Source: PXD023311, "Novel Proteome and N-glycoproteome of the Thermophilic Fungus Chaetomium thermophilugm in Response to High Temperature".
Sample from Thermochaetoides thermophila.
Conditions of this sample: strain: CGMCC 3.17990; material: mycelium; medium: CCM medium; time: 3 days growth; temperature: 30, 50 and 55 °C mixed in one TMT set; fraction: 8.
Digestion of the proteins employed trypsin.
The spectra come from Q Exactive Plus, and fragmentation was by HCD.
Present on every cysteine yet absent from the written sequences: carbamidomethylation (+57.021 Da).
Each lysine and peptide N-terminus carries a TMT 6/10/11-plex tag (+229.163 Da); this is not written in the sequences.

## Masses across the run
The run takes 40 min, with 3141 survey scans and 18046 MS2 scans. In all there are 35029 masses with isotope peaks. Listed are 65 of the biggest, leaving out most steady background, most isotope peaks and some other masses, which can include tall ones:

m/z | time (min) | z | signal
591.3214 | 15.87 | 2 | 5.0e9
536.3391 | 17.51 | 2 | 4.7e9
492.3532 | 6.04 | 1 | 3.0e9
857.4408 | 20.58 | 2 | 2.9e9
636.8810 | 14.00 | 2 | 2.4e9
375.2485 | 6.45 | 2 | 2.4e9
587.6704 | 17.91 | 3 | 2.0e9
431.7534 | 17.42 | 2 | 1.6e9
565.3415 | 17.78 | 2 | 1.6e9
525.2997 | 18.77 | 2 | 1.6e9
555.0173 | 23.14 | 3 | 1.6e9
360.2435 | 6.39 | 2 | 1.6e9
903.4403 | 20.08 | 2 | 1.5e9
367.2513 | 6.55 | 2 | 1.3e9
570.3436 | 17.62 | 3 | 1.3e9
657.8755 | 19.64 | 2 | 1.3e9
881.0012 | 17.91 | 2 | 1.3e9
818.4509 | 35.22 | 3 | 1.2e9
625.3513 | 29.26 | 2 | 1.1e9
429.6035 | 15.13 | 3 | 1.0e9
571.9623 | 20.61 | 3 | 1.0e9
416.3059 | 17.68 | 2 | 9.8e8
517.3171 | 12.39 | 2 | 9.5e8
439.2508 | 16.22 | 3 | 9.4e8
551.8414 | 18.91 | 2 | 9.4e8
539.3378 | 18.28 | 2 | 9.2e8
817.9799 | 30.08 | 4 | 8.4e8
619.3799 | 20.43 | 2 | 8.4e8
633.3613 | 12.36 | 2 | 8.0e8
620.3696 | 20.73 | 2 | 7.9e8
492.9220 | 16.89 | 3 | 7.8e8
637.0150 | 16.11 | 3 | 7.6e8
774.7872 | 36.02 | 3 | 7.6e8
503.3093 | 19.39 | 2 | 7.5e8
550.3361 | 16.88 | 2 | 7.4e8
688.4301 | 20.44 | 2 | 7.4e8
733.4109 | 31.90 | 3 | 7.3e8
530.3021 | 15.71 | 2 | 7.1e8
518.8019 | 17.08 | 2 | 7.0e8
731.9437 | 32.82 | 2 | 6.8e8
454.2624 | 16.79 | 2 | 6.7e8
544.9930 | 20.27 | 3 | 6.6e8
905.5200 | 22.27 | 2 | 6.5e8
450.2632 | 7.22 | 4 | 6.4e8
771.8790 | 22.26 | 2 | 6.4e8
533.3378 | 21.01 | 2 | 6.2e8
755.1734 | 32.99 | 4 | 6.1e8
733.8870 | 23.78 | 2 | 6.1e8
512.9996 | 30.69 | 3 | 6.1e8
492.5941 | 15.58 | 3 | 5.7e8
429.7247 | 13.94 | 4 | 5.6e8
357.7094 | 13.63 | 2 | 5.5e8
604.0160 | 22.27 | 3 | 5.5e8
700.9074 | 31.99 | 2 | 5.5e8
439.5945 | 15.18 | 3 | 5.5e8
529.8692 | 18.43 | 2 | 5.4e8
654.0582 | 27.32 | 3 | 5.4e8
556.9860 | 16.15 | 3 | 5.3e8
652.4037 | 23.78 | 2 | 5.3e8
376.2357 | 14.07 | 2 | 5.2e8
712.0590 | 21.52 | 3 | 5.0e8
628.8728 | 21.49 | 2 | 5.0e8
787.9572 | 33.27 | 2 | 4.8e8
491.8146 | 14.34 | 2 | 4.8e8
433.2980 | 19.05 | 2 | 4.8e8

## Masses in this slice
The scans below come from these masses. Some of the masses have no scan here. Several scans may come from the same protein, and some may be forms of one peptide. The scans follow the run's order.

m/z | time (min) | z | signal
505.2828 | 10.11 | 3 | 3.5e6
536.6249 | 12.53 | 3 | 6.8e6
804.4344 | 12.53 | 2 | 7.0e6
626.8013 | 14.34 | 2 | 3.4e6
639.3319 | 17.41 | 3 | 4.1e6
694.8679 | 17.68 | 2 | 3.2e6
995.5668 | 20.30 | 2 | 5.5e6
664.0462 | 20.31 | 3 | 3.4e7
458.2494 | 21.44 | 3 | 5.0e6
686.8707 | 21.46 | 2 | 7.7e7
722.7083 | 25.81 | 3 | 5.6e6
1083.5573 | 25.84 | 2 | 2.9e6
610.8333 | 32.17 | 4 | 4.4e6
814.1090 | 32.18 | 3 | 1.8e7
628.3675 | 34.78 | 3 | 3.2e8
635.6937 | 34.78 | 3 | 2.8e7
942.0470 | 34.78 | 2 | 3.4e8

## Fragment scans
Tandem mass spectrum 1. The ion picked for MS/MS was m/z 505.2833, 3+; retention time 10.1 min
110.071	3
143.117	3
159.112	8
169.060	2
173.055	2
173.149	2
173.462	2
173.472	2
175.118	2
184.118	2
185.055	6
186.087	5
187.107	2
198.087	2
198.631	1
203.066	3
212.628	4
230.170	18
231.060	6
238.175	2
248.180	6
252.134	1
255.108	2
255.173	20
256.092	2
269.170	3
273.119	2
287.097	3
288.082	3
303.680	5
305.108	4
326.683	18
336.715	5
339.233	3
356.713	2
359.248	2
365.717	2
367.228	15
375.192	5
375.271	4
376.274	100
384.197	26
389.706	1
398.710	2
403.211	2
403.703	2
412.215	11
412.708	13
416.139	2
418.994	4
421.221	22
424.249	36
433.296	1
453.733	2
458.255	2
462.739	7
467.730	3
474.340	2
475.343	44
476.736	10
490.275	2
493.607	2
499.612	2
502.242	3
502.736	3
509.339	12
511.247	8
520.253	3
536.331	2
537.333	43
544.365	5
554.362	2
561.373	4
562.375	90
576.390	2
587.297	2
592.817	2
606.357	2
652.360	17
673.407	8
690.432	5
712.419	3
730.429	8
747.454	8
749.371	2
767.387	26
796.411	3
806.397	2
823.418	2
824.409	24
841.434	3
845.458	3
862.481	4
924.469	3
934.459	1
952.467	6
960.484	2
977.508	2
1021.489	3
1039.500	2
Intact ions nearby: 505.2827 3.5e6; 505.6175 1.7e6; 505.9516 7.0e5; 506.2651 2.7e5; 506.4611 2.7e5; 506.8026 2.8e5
Match: HGIN[+0.9840]DGQSVK - 0.99
Source protein: Dihydrolipoamide acetyltransferase component of pyruvate dehydrogenase complex (CTHT_0009610, G0S0D3, Chaetomium thermophilum)
Marked peaks:
- immonium H, 110.07
- SV-CO internal, 159.11
- DG internal, 173.06
- b1(2+), 184.12
- GQ internal, 186.09
- SV internal, 187.11
- N[+0.9840]D-CO internal, 203.07
- b2(2+), 212.63
- intact tag, 230.17
- N[+0.9840]D internal, 231.06
- y2(2+), 238.18
- GQS-H2O internal, 255.11
- b3(2+), 269.17
- GQS internal, 273.12
- N[+0.9840]DG internal, 288.08
- b4(2+), 326.68
- y4-H2O(2+), 336.72
- a1, 339.23
- y1-NH3, 359.25
- y5-NH3(2+), 365.72
- b1, 367.23
- b5-H2O(2+), 375.19
- y1, 376.27
- b5(2+), 384.20
- b6-H2O(2+), 403.70
- b6(2+), 412.71
- N[+0.9840]DGQ internal, 416.14
- b2, 424.25
- b7-H2O(2+), 467.73
- y2, 475.34
- b7(2+), 476.74
- precursor-NH3(3+), 499.61
- a3, 509.34
- b8-H2O(2+), 511.25
- b8(2+), 520.25
- b3, 537.33
- y3-H2O, 544.37
- y3, 562.38
- b4, 652.36
- y4-NH3, 673.41
- y4, 690.43
- y5-NH3, 730.43
- y5, 747.45
- b5-H2O, 749.37
- b5, 767.39
- a6, 796.41
- b6-H2O, 806.40
- b6, 824.41
- y6-NH3, 845.46
- y6, 862.48
- a7, 924.47
- b7-H2O, 934.46
- b7, 952.47
- y7-NH3, 960.48
- y7, 977.51
- b8-H2O, 1021.49
- b8, 1039.50

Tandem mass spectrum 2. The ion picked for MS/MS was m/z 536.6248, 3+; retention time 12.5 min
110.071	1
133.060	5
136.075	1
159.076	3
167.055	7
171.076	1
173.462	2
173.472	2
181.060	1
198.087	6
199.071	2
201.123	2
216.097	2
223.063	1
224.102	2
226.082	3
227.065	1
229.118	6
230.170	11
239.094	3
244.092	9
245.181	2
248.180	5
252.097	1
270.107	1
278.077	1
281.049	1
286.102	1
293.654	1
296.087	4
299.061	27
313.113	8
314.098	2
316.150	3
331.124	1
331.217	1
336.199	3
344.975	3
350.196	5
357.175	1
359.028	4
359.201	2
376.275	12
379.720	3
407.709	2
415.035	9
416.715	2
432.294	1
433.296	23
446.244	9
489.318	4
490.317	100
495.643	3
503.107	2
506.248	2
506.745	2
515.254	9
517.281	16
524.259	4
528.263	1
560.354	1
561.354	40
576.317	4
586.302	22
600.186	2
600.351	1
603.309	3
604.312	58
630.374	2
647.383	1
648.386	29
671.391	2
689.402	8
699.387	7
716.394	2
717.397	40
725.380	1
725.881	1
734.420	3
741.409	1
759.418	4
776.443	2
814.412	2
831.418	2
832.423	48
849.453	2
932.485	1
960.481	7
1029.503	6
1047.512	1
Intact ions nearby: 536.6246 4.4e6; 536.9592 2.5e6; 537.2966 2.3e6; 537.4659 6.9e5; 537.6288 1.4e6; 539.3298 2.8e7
Match: TDASLDQSAGGK - 0.99
Source protein: von Willebrand domain-containing protein (CTHT_0003900, G0RZR5, Chaetomium thermophilum)
Marked peaks:
- AS internal, 159.08
- QS-H2O internal, 198.09
- SL internal, 201.12
- QS internal, 216.10
- LD internal, 229.12
- intact tag, 230.17
- DQ internal, 244.09
- DQS-H2O internal, 313.11
- SLD internal, 316.15
- DQS internal, 331.12
- b1, 331.22
- LDQ internal, 357.18
- y1, 376.28
- y6-H2O(2+), 379.72
- y2, 433.30
- b2, 446.24
- y3, 490.32
- b3, 517.28
- y4, 561.35
- a4, 576.32
- b4-H2O, 586.30
- b4, 604.31
- y5-H2O, 630.37
- y5, 648.39
- a5, 689.40
- b5-H2O, 699.39
- b5, 717.40
- y6-NH3, 759.42
- y6, 776.44
- b6-H2O, 814.41
- b6, 832.42
- a7, 932.49
- b7, 960.48
- b8-H2O, 1029.50
- b8, 1047.51

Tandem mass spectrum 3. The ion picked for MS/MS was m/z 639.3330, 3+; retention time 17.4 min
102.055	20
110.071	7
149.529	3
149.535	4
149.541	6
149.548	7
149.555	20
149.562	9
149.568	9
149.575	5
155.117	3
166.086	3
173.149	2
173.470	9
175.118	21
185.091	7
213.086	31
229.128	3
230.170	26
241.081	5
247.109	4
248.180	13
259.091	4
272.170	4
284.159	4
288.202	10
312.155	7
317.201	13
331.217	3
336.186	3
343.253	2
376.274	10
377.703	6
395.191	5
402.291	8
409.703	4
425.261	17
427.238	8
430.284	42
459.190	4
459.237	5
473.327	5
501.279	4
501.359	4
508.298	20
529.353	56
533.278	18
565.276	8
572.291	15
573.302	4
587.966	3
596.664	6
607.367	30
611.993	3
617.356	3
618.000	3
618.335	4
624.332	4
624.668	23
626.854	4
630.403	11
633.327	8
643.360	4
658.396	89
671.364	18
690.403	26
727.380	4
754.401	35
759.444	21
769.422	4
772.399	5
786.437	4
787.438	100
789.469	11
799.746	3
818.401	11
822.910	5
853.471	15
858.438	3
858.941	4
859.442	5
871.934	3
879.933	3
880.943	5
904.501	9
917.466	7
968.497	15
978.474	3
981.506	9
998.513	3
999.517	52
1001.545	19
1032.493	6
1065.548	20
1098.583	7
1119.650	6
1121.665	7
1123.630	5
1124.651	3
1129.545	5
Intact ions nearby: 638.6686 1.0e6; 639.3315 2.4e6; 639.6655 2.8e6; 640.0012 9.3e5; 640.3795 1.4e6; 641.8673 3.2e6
Match: SIVEEPDVM[+15.9949]VM[+15.9949]HLR - 0.99
Source protein: Dihydrolipoamide acetyltransferase component of pyruvate dehydrogenase complex (CTHT_0009610, G0S0D3, Chaetomium thermophilum)
Marked peaks:
- immonium E, 102.06
- immonium H, 110.07
- y1, 175.12
- PD-CO internal, 185.09
- PD internal, 213.09
- intact tag, 230.17
- EE-H2O internal, 241.08
- VM[+15.9949] internal, 247.11
- EE internal, 259.09
- y2, 288.20
- PDV internal, 312.16
- b1, 317.20
- y5(2+), 336.19
- y6-CH4SO(2+), 377.70
- a2, 402.29
- y6(2+), 409.70
- y3, 425.26
- y7-CH4SO(2+), 427.24
- b2, 430.28
- PDVM[+15.9949] internal, 459.19
- y7(2+), 459.24
- a3, 501.36
- y4-CH4SO, 508.30
- b3, 529.35
- y9-CH4SO(2+), 533.28
- y9(2+), 565.28
- y4, 572.29
- y5-CH4SO, 607.37
- precursor-CH4SO(3+), 618.00
- precursor-CH4SO(3+)+i, 618.34
- a4, 630.40
- precursor-H2O(3+), 633.33
- b4, 658.40
- y5, 671.36
- y6-CH4SO, 754.40
- a5, 759.44
- b5-H2O, 769.42
- b5, 787.44
- y6, 818.40
- y7-CH4SO, 853.47
- y7, 917.47
- y8-CH4SO, 968.50
- b7-H2O, 981.51
- b7, 999.52
- y8, 1032.49
- y9-CH4SO, 1065.55
- b8, 1098.58
- y9, 1129.55

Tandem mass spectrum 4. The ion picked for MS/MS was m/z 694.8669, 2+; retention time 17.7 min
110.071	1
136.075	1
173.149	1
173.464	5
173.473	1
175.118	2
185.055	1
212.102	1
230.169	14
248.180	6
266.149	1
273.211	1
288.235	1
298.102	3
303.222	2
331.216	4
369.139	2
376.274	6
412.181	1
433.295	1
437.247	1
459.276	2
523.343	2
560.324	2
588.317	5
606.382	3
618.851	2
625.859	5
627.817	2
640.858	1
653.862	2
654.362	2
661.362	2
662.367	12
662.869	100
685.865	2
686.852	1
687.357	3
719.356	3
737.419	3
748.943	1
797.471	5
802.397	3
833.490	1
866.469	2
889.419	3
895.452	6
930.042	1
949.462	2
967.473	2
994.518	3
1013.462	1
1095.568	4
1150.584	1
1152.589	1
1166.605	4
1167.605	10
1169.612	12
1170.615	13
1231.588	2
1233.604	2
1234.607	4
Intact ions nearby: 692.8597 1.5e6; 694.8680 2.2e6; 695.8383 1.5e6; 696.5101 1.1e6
Match: TQEMM[+15.9949]FK - 0.85; TQEM[+15.9949]MFK - 0.05
These differ only in where the modification sits.
Source protein: Dihydrolipoamide acetyltransferase component of pyruvate dehydrogenase complex (CTHT_0009610, G0S0D3, Chaetomium thermophilum)
Marked peaks, assuming the first:
- intact tag, 230.17
- a1, 303.22
- b1, 331.22
- y1, 376.27
- b2, 459.28
- y2, 523.34
- a3, 560.32
- b3, 588.32
- y3-CH4SO, 606.38
- precursor-CH4SO(2+), 662.87
- precursor-H2O(2+), 685.87
- b4, 719.36
- y4-CH4SO, 737.42
- b5-CH4SO, 802.40
- b6-CH4SO, 949.46
- y6-CH4SO, 994.52
- b6, 1013.46

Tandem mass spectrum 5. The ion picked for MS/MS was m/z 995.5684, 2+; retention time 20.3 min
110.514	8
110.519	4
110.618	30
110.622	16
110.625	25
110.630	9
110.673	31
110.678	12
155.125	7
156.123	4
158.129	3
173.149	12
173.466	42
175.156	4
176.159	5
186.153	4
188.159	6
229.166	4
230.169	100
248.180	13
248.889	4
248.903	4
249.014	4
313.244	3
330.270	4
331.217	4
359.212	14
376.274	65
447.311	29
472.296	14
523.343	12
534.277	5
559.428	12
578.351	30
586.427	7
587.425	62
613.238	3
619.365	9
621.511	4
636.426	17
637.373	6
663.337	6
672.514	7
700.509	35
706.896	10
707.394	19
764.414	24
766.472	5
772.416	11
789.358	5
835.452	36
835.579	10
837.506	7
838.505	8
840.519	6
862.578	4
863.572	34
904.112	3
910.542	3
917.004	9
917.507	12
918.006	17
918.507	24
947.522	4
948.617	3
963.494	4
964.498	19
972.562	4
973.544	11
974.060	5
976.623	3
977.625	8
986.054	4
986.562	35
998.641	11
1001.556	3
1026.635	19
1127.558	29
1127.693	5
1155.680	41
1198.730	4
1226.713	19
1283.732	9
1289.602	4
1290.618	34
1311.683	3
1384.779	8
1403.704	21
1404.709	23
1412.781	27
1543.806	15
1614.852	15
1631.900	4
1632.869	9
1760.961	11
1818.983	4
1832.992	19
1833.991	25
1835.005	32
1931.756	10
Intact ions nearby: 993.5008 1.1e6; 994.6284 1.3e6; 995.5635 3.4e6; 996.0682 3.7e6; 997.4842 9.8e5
Match: KLYYEAGEMAK - 0.99
Source protein: Dihydrolipoamide acetyltransferase component of pyruvate dehydrogenase complex (CTHT_0009610, G0S0D3, Chaetomium thermophilum)
Marked peaks:
- intact tag, 230.17
- y1, 376.27
- y2, 447.31
- a1, 559.43
- y3, 578.35
- b1, 587.43
- a2, 672.51
- b2, 700.51
- b8(2+), 706.90
- y4, 707.39
- y5, 764.41
- b9(2+), 772.42
- y6, 835.45
- a3, 835.58
- b3, 863.57
- y7, 964.50
- precursor-H2O(2+), 986.56
- a4, 998.64
- b4, 1026.64
- y8, 1127.56
- b5, 1155.68
- b6, 1226.71
- b7, 1283.73
- y9, 1290.62
- a8, 1384.78
- y10, 1403.70
- y10+i, 1404.71
- b8, 1412.78
- b9, 1543.81
- b10, 1614.85

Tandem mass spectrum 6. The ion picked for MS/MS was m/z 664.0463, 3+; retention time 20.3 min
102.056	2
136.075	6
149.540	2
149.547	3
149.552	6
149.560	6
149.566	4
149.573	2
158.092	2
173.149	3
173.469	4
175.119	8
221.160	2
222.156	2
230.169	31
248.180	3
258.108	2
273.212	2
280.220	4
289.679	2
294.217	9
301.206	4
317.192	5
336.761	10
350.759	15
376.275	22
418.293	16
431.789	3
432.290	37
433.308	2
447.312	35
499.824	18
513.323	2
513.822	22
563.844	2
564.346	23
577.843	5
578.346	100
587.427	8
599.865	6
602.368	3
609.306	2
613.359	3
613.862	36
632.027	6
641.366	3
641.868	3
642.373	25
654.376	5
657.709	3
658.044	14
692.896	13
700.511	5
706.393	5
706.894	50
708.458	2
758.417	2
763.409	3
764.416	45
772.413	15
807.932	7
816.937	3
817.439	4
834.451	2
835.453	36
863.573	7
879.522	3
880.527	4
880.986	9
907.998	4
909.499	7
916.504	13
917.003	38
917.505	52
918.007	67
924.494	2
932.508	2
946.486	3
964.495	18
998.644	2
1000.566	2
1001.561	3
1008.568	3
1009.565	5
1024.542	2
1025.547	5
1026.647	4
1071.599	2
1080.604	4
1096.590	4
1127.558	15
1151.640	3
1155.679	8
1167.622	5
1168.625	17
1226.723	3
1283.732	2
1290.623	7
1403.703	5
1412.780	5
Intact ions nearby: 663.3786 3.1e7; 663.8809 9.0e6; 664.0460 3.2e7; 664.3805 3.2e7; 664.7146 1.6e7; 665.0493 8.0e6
Same neutral mass as scan 5, at another charge and at about the same time. Recurring here: scan 5's y1, y2, y5, y6, y7, y8, y9 and y10.
Match: KLYYEAGEMAK - 0.99
Source protein: Dihydrolipoamide acetyltransferase component of pyruvate dehydrogenase complex (CTHT_0009610, G0S0D3, Chaetomium thermophilum)
Marked peaks:
- immonium E, 102.06
- immonium Y, 136.08
- intact tag, 230.17
- EAG internal, 258.11
- y3(2+), 289.68
- b1(2+), 294.22
- b2(2+), 350.76
- y1, 376.28
- b3(2+), 432.29
- y2, 447.31
- b4(2+), 513.82
- b1, 587.43
- b6(2+), 613.86
- b7(2+), 642.37
- precursor-H2O(3+), 658.04
- b2, 700.51
- b8(2+), 706.89
- b9-H2O(2+), 763.41
- y5, 764.42
- b9(2+), 772.41
- b10(2+), 807.93
- y6-H2O, 817.44
- y6, 835.45
- b3, 863.57
- y7-H2O, 946.49
- y7, 964.50
- y8, 1127.56
- b5, 1155.68
- b6, 1226.72
- b7, 1283.73
- y9, 1290.62
- y10, 1403.70
- b8, 1412.78

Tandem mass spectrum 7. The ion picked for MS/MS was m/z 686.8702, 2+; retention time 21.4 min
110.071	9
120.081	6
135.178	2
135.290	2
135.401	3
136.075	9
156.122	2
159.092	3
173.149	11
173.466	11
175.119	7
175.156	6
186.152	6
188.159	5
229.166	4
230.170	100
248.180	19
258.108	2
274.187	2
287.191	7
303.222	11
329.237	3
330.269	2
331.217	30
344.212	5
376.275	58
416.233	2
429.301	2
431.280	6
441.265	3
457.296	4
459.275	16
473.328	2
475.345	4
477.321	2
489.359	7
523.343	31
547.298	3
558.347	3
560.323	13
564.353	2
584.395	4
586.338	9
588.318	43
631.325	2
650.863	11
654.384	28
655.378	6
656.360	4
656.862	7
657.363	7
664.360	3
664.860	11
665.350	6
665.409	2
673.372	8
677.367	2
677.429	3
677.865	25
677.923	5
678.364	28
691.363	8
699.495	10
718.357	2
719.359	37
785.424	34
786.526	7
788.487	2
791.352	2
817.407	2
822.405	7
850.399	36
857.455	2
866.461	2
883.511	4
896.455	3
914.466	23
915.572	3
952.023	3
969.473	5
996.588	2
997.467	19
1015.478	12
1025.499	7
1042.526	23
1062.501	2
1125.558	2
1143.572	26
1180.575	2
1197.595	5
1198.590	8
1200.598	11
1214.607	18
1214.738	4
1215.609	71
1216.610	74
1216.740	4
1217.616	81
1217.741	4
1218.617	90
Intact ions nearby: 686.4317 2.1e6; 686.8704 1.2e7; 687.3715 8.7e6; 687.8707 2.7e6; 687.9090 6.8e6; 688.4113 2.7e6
Relative to scan 4, this peptide measures about 15.99 Da lighter. Shared peaks include that scan's b1, b2, b3, b4, y1 and y2. Moved by the same mass: scan 4's b6 to 997.47.
Match: TQEMMFK - 0.99
Source protein: Dihydrolipoamide acetyltransferase component of pyruvate dehydrogenase complex (CTHT_0009610, G0S0D3, Chaetomium thermophilum)
Marked peaks:
- immonium F, 120.08
- intact tag, 230.17
- a1, 303.22
- b1, 331.22
- y1, 376.28
- a2, 431.28
- b2-H2O, 441.27
- b2, 459.28
- y2, 523.34
- a3, 560.32
- b3, 588.32
- y3, 654.38
- precursor-H2O(2+), 677.87
- precursor-NH3(2+), 678.36
- a4, 691.36
- b4, 719.36
- y4, 785.42
- a5, 822.41
- b5, 850.40
- y5-H2O, 896.46
- y5, 914.47
- a6, 969.47
- b6, 997.47
- y6-NH3, 1025.50
- y6, 1042.53

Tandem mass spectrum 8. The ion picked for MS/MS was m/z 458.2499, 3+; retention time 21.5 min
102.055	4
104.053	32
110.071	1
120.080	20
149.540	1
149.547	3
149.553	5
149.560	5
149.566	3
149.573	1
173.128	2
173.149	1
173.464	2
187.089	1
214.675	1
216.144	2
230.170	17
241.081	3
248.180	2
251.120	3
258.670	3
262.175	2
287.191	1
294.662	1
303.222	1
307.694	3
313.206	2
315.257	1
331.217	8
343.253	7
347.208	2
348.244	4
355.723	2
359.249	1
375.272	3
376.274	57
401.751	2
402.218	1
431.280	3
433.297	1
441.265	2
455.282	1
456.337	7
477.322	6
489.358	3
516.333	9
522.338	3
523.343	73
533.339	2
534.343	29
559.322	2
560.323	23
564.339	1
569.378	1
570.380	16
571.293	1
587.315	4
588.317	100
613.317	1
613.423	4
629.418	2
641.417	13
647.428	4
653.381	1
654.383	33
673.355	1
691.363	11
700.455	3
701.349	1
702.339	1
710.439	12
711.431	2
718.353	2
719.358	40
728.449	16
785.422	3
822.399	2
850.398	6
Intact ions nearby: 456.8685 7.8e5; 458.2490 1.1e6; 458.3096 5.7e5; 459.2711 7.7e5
The same neutral mass as scan 7, in a different charge state and at about the same time. Shared peaks include that scan's b1, b3, b4, b5, y1, y2, y3 and y4.
Match: TQEMMFK - 0.99
Source protein: Dihydrolipoamide acetyltransferase component of pyruvate dehydrogenase complex (CTHT_0009610, G0S0D3, Chaetomium thermophilum)
Marked peaks:
- immonium E, 102.06
- immonium M, 104.05
- immonium F, 120.08
- intact tag, 230.17
- y2(2+), 262.18
- a1, 303.22
- b1, 331.22
- y1-NH3, 359.25
- y1, 376.27
- a2, 431.28
- b2-H2O, 441.27
- y2, 523.34
- a3, 560.32
- b3-NH3, 571.29
- b3, 588.32
- y3, 654.38
- a4, 691.36
- b4-H2O, 701.35
- b4, 719.36
- y4, 785.42
- a5, 822.40
- b5, 850.40
Another precursor seems to contribute: LINASIGTK, charge 3, m/z 458.96; its peaks: b2 456.34, y2 477.32, y3 534.34, b3 570.38, b4 641.42, y4 647.43, b5 728.45

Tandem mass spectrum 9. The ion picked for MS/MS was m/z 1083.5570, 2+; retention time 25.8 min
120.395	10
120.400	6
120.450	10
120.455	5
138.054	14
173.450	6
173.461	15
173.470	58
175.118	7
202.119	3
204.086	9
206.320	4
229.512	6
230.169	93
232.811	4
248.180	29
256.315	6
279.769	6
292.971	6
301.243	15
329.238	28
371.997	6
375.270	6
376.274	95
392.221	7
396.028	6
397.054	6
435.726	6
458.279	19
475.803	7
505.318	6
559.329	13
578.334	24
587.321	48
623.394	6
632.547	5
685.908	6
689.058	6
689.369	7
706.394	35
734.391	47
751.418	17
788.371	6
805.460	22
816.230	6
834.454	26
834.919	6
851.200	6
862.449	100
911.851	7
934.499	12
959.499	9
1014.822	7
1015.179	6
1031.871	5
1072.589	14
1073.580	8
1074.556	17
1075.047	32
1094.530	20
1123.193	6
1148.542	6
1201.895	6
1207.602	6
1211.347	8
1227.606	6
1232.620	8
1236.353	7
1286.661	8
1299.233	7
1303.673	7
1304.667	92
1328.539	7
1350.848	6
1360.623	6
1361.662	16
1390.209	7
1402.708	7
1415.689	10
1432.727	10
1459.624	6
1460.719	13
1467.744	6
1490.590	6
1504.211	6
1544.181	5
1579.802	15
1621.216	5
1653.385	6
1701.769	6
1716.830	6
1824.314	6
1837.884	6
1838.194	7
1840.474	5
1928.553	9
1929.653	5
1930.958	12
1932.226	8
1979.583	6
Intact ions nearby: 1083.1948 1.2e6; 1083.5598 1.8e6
Match: VEEFQPLCEVQSDK - 0.99
Source protein: Dihydrolipoamide acetyltransferase component of pyruvate dehydrogenase complex (CTHT_0009610, G0S0D3, Chaetomium thermophilum)
Marked peaks:
- intact tag, 230.17
- a1, 301.24
- b1, 329.24
- y1, 376.27
- b2, 458.28
- a3, 559.33
- y3, 578.33
- b3, 587.32
- y4-NH3, 689.37
- y4, 706.39
- b4, 734.39
- y5, 805.46
- a5, 834.45
- b5, 862.45
- y6, 934.50
- b6, 959.50
- b7, 1072.59
- precursor-H2O(2+), 1074.56
- precursor-NH3(2+), 1075.05
- y7, 1094.53
- y8, 1207.60
- b8, 1232.62
- y9-H2O, 1286.66
- y9, 1304.67
- b9, 1361.66
- y10-NH3, 1415.69
- y10, 1432.73
- b10, 1460.72
- y11, 1579.80
- y13, 1837.88

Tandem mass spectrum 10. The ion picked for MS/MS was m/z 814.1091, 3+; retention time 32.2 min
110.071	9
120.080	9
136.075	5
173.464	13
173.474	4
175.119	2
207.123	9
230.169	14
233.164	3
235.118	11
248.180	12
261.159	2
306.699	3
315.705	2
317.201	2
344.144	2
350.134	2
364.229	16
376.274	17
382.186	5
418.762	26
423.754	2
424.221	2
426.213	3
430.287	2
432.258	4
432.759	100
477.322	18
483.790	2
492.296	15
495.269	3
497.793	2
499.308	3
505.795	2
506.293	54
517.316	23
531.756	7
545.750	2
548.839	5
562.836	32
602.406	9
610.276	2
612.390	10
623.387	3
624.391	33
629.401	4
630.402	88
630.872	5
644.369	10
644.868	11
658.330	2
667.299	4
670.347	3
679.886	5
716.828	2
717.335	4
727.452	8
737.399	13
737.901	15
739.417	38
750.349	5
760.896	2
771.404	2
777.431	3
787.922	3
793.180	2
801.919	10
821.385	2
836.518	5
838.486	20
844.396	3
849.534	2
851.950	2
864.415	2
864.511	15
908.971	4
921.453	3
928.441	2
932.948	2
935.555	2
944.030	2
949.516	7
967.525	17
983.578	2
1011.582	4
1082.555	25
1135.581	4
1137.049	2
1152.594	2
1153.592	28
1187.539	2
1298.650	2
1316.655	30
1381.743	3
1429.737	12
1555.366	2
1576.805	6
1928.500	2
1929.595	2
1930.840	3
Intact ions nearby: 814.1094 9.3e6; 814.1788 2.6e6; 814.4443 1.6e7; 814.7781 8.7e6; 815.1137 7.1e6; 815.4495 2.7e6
Match: SLSIPHFLYADEVDFTK - 0.99
Source protein: Dihydrolipoamide acetyltransferase component of pyruvate dehydrogenase complex (CTHT_0009610, G0S0D3, Chaetomium thermophilum)
Marked peaks:
- immonium H, 110.07
- immonium F, 120.08
- immonium Y, 136.08
- PH-CO internal, 207.12
- intact tag, 230.17
- FL-CO internal, 233.16
- PH internal, 235.12
- FL internal, 261.16
- b1, 317.20
- DEV internal, 344.14
- YAD internal, 350.13
- y1, 376.27
- PHF internal, 382.19
- b6-H2O(2+), 423.75
- FLY internal, 424.22
- b2, 430.29
- b6(2+), 432.76
- y2, 477.32
- IPHF internal, 495.27
- b3-H2O, 499.31
- b7(2+), 506.29
- b3, 517.32
- b8(2+), 562.84
- a4, 602.41
- b4-H2O, 612.39
- y3, 624.39
- b4, 630.40
- b9(2+), 644.37
- b9(2+)+i, 644.87
- PHFLY internal, 658.33
- b10(2+), 679.89
- b5, 727.45
- b11(2+), 737.40
- b11(2+)+i, 737.90
- y4, 739.42
- b12(2+), 801.92
- a6, 836.52
- y5, 838.49
- b6, 864.51
- b14(2+), 908.97
- y6-H2O, 949.52
- y6, 967.53
- b7, 1011.58
- y7, 1082.56
- y8-H2O, 1135.58
- y8, 1153.59
- y9-H2O, 1298.65
- y9, 1316.66
- y10, 1429.74
- y11, 1576.81

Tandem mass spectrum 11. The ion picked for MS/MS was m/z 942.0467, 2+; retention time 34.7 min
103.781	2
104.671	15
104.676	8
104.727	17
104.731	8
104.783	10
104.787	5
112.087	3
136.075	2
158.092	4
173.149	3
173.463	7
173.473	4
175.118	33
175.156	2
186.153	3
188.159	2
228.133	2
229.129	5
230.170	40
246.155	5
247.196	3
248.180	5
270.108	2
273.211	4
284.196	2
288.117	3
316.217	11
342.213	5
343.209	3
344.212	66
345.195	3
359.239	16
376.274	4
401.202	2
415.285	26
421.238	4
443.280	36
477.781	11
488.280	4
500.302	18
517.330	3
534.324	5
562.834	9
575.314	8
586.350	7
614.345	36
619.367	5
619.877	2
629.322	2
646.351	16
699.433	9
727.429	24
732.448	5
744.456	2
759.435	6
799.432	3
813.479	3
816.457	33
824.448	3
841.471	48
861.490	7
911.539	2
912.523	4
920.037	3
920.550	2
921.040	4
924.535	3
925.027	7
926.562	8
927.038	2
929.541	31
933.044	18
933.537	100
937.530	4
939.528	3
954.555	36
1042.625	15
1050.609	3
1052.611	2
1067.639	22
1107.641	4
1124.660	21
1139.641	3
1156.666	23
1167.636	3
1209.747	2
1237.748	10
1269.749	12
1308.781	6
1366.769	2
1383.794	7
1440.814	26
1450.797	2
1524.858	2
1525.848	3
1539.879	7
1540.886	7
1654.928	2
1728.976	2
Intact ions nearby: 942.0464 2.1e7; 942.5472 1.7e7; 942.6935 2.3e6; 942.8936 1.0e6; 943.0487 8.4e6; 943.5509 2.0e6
Match: NVGNLNILGIASELAR - 0.99
Source protein: Dihydrolipoamide acetyltransferase component of pyruvate dehydrogenase complex (CTHT_0009610, G0S0D3, Chaetomium thermophilum)
Marked peaks:
- immonium R-NH3, 112.09
- y1-NH3, 158.09
- y1, 175.12
- NL internal, 228.13
- y2-NH3, 229.13
- intact tag, 230.17
- y2, 246.16
- ASE-H2O internal, 270.11
- ILG internal, 284.20
- ASE internal, 288.12
- a1, 316.22
- y3-NH3, 342.21
- b1, 344.21
- y3, 359.24
- IASE internal, 401.20
- a2, 415.29
- b2, 443.28
- y4, 488.28
- b3, 500.30
- y5, 575.31
- a4, 586.35
- b4, 614.35
- y6-NH3, 629.32
- y6, 646.35
- a5, 699.43
- b5, 727.43
- y7, 759.44
- y8-NH3, 799.43
- a6, 813.48
- y8, 816.46
- b6-NH3, 824.45
- b6, 841.47
- a7, 926.56
- y9, 929.54
- precursor-H2O(2+), 933.04
- precursor-NH3(2+), 933.54
- b7-NH3, 937.53
- b7, 954.56
- y10, 1042.63
- b8-NH3, 1050.61
- b8, 1067.64
- b9-NH3, 1107.64
- b9, 1124.66
- y11-NH3, 1139.64
- y11, 1156.67
- a10, 1209.75
- b10, 1237.75
- y12, 1269.75
- b11, 1308.78
- y13-NH3, 1366.77
- y13, 1383.79
- y14, 1440.81
- b13, 1524.86
- b13+i, 1525.85
- y15, 1539.88
- y15+i, 1540.89

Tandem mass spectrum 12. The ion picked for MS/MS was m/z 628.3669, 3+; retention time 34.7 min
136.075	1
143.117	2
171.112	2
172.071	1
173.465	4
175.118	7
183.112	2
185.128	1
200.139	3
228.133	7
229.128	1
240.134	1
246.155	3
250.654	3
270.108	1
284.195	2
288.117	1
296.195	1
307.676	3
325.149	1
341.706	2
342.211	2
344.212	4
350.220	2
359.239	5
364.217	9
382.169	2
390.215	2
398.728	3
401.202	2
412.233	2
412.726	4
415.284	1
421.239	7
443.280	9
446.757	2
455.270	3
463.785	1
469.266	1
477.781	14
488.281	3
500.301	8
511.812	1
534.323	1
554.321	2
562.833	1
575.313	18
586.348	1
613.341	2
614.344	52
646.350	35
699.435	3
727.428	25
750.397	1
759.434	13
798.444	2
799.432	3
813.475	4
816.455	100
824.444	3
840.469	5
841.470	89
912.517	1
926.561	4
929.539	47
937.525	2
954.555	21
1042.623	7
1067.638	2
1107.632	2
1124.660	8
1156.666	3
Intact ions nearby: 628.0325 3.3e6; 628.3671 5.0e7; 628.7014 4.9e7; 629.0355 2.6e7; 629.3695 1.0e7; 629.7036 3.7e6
The same neutral mass as scan 11, at another charge and at about the same time. Recurring here: that scan's y4, y5, y6, y7, y8, y9, y10 and y11.
Match: NVGNLNILGIASELAR - 0.99
Source protein: Dihydrolipoamide acetyltransferase component of pyruvate dehydrogenase complex (CTHT_0009610, G0S0D3, Chaetomium thermophilum)
Marked peaks:
- LG-CO internal, 143.12
- LG internal, 171.11
- GN internal, 172.07
- y1, 175.12
- IA internal, 185.13
- NL-CO internal, 200.14
- NL internal, 228.13
- y2-NH3, 229.13
- y2, 246.16
- ASE-H2O internal, 270.11
- ILG internal, 284.20
- ASE internal, 288.12
- y3-NH3, 342.21
- b1, 344.21
- y3, 359.24
- IASE internal, 401.20
- a2, 415.28
- b2, 443.28
- y4, 488.28
- b3, 500.30
- y5, 575.31
- a4, 586.35
- b4, 614.34
- y6, 646.35
- a5, 699.44
- b5, 727.43
- y7, 759.43
- y8-H2O, 798.44
- y8-NH3, 799.43
- a6, 813.48
- y8, 816.46
- b6-NH3, 824.44
- b6, 841.47
- y9-NH3, 912.52
- a7, 926.56
- y9, 929.54
- b7-NH3, 937.53
- b7, 954.56
- y10, 1042.62
- b8, 1067.64
- b9-NH3, 1107.63
- b9, 1124.66
- y11, 1156.67

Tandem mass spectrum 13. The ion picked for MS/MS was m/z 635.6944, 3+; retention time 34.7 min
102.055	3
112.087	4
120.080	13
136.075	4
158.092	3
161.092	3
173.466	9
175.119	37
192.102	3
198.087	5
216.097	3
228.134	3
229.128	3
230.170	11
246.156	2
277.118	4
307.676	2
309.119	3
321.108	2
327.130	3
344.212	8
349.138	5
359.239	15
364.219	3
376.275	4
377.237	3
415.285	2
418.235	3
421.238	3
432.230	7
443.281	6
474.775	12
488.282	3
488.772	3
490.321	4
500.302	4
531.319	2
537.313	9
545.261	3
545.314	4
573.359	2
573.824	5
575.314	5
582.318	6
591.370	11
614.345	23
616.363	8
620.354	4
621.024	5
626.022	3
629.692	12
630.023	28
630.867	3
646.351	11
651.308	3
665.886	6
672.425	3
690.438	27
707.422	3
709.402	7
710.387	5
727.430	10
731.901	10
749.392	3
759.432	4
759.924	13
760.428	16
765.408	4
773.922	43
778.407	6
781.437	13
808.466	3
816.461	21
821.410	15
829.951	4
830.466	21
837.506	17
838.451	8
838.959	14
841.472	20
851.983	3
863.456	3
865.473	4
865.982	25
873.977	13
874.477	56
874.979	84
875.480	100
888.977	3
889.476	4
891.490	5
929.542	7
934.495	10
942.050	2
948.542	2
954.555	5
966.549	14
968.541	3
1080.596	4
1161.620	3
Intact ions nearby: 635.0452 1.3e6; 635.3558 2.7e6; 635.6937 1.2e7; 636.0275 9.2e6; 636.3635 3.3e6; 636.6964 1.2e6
Match: not identified

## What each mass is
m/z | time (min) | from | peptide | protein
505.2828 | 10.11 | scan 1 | HGIN[+0.9840]DGQSVK | Dihydrolipoamide acetyltransferase component of pyruvate dehydrogenase complex (G0S0D3)
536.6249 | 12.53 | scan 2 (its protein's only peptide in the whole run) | TDASLDQSAGGK | von Willebrand domain-containing protein (G0RZR5) (rests on one peptide)
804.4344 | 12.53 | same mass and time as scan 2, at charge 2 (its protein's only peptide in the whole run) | TDASLDQSAGGK | von Willebrand domain-containing protein (G0RZR5) (rests on one peptide)
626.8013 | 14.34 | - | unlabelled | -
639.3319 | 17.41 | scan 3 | SIVEEPDVM[+15.9949]VM[+15.9949]HLR | Dihydrolipoamide acetyltransferase component of pyruvate dehydrogenase complex (G0S0D3)
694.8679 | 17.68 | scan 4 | TQEMM[+15.9949]FK (site uncertain) | Dihydrolipoamide acetyltransferase component of pyruvate dehydrogenase complex (G0S0D3)
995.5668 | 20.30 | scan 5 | KLYYEAGEMAK | Dihydrolipoamide acetyltransferase component of pyruvate dehydrogenase complex (G0S0D3)
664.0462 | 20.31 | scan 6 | KLYYEAGEMAK | Dihydrolipoamide acetyltransferase component of pyruvate dehydrogenase complex (G0S0D3)
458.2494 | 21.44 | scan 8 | TQEMMFK | Dihydrolipoamide acetyltransferase component of pyruvate dehydrogenase complex (G0S0D3)
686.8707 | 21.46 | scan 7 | TQEMMFK | Dihydrolipoamide acetyltransferase component of pyruvate dehydrogenase complex (G0S0D3)
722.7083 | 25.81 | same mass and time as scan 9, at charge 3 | VEEFQPLCEVQSDK | Dihydrolipoamide acetyltransferase component of pyruvate dehydrogenase complex (G0S0D3)
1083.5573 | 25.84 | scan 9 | VEEFQPLCEVQSDK | Dihydrolipoamide acetyltransferase component of pyruvate dehydrogenase complex (G0S0D3)
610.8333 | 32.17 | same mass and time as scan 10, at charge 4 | SLSIPHFLYADEVDFTK | Dihydrolipoamide acetyltransferase component of pyruvate dehydrogenase complex (G0S0D3)
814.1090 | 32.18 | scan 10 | SLSIPHFLYADEVDFTK | Dihydrolipoamide acetyltransferase component of pyruvate dehydrogenase complex (G0S0D3)
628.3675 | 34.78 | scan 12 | NVGNLNILGIASELAR | Dihydrolipoamide acetyltransferase component of pyruvate dehydrogenase complex (G0S0D3)
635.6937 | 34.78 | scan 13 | unlabelled | -
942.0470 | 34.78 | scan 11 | NVGNLNILGIASELAR | Dihydrolipoamide acetyltransferase component of pyruvate dehydrogenase complex (G0S0D3)

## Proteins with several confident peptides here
- Scans 1, 3, 4, 5, 6, 7, 8, 9, 10, 11 and 12: 7 peptides of Dihydrolipoamide acetyltransferase component of pyruvate dehydrogenase complex (CTHT_0009610, G0S0D3, Chaetomium thermophilum). These scans cover residues 81-94, 109-119, 274-280, 285-301, 316-325, 387-402 and 499-512 of its 512 residues.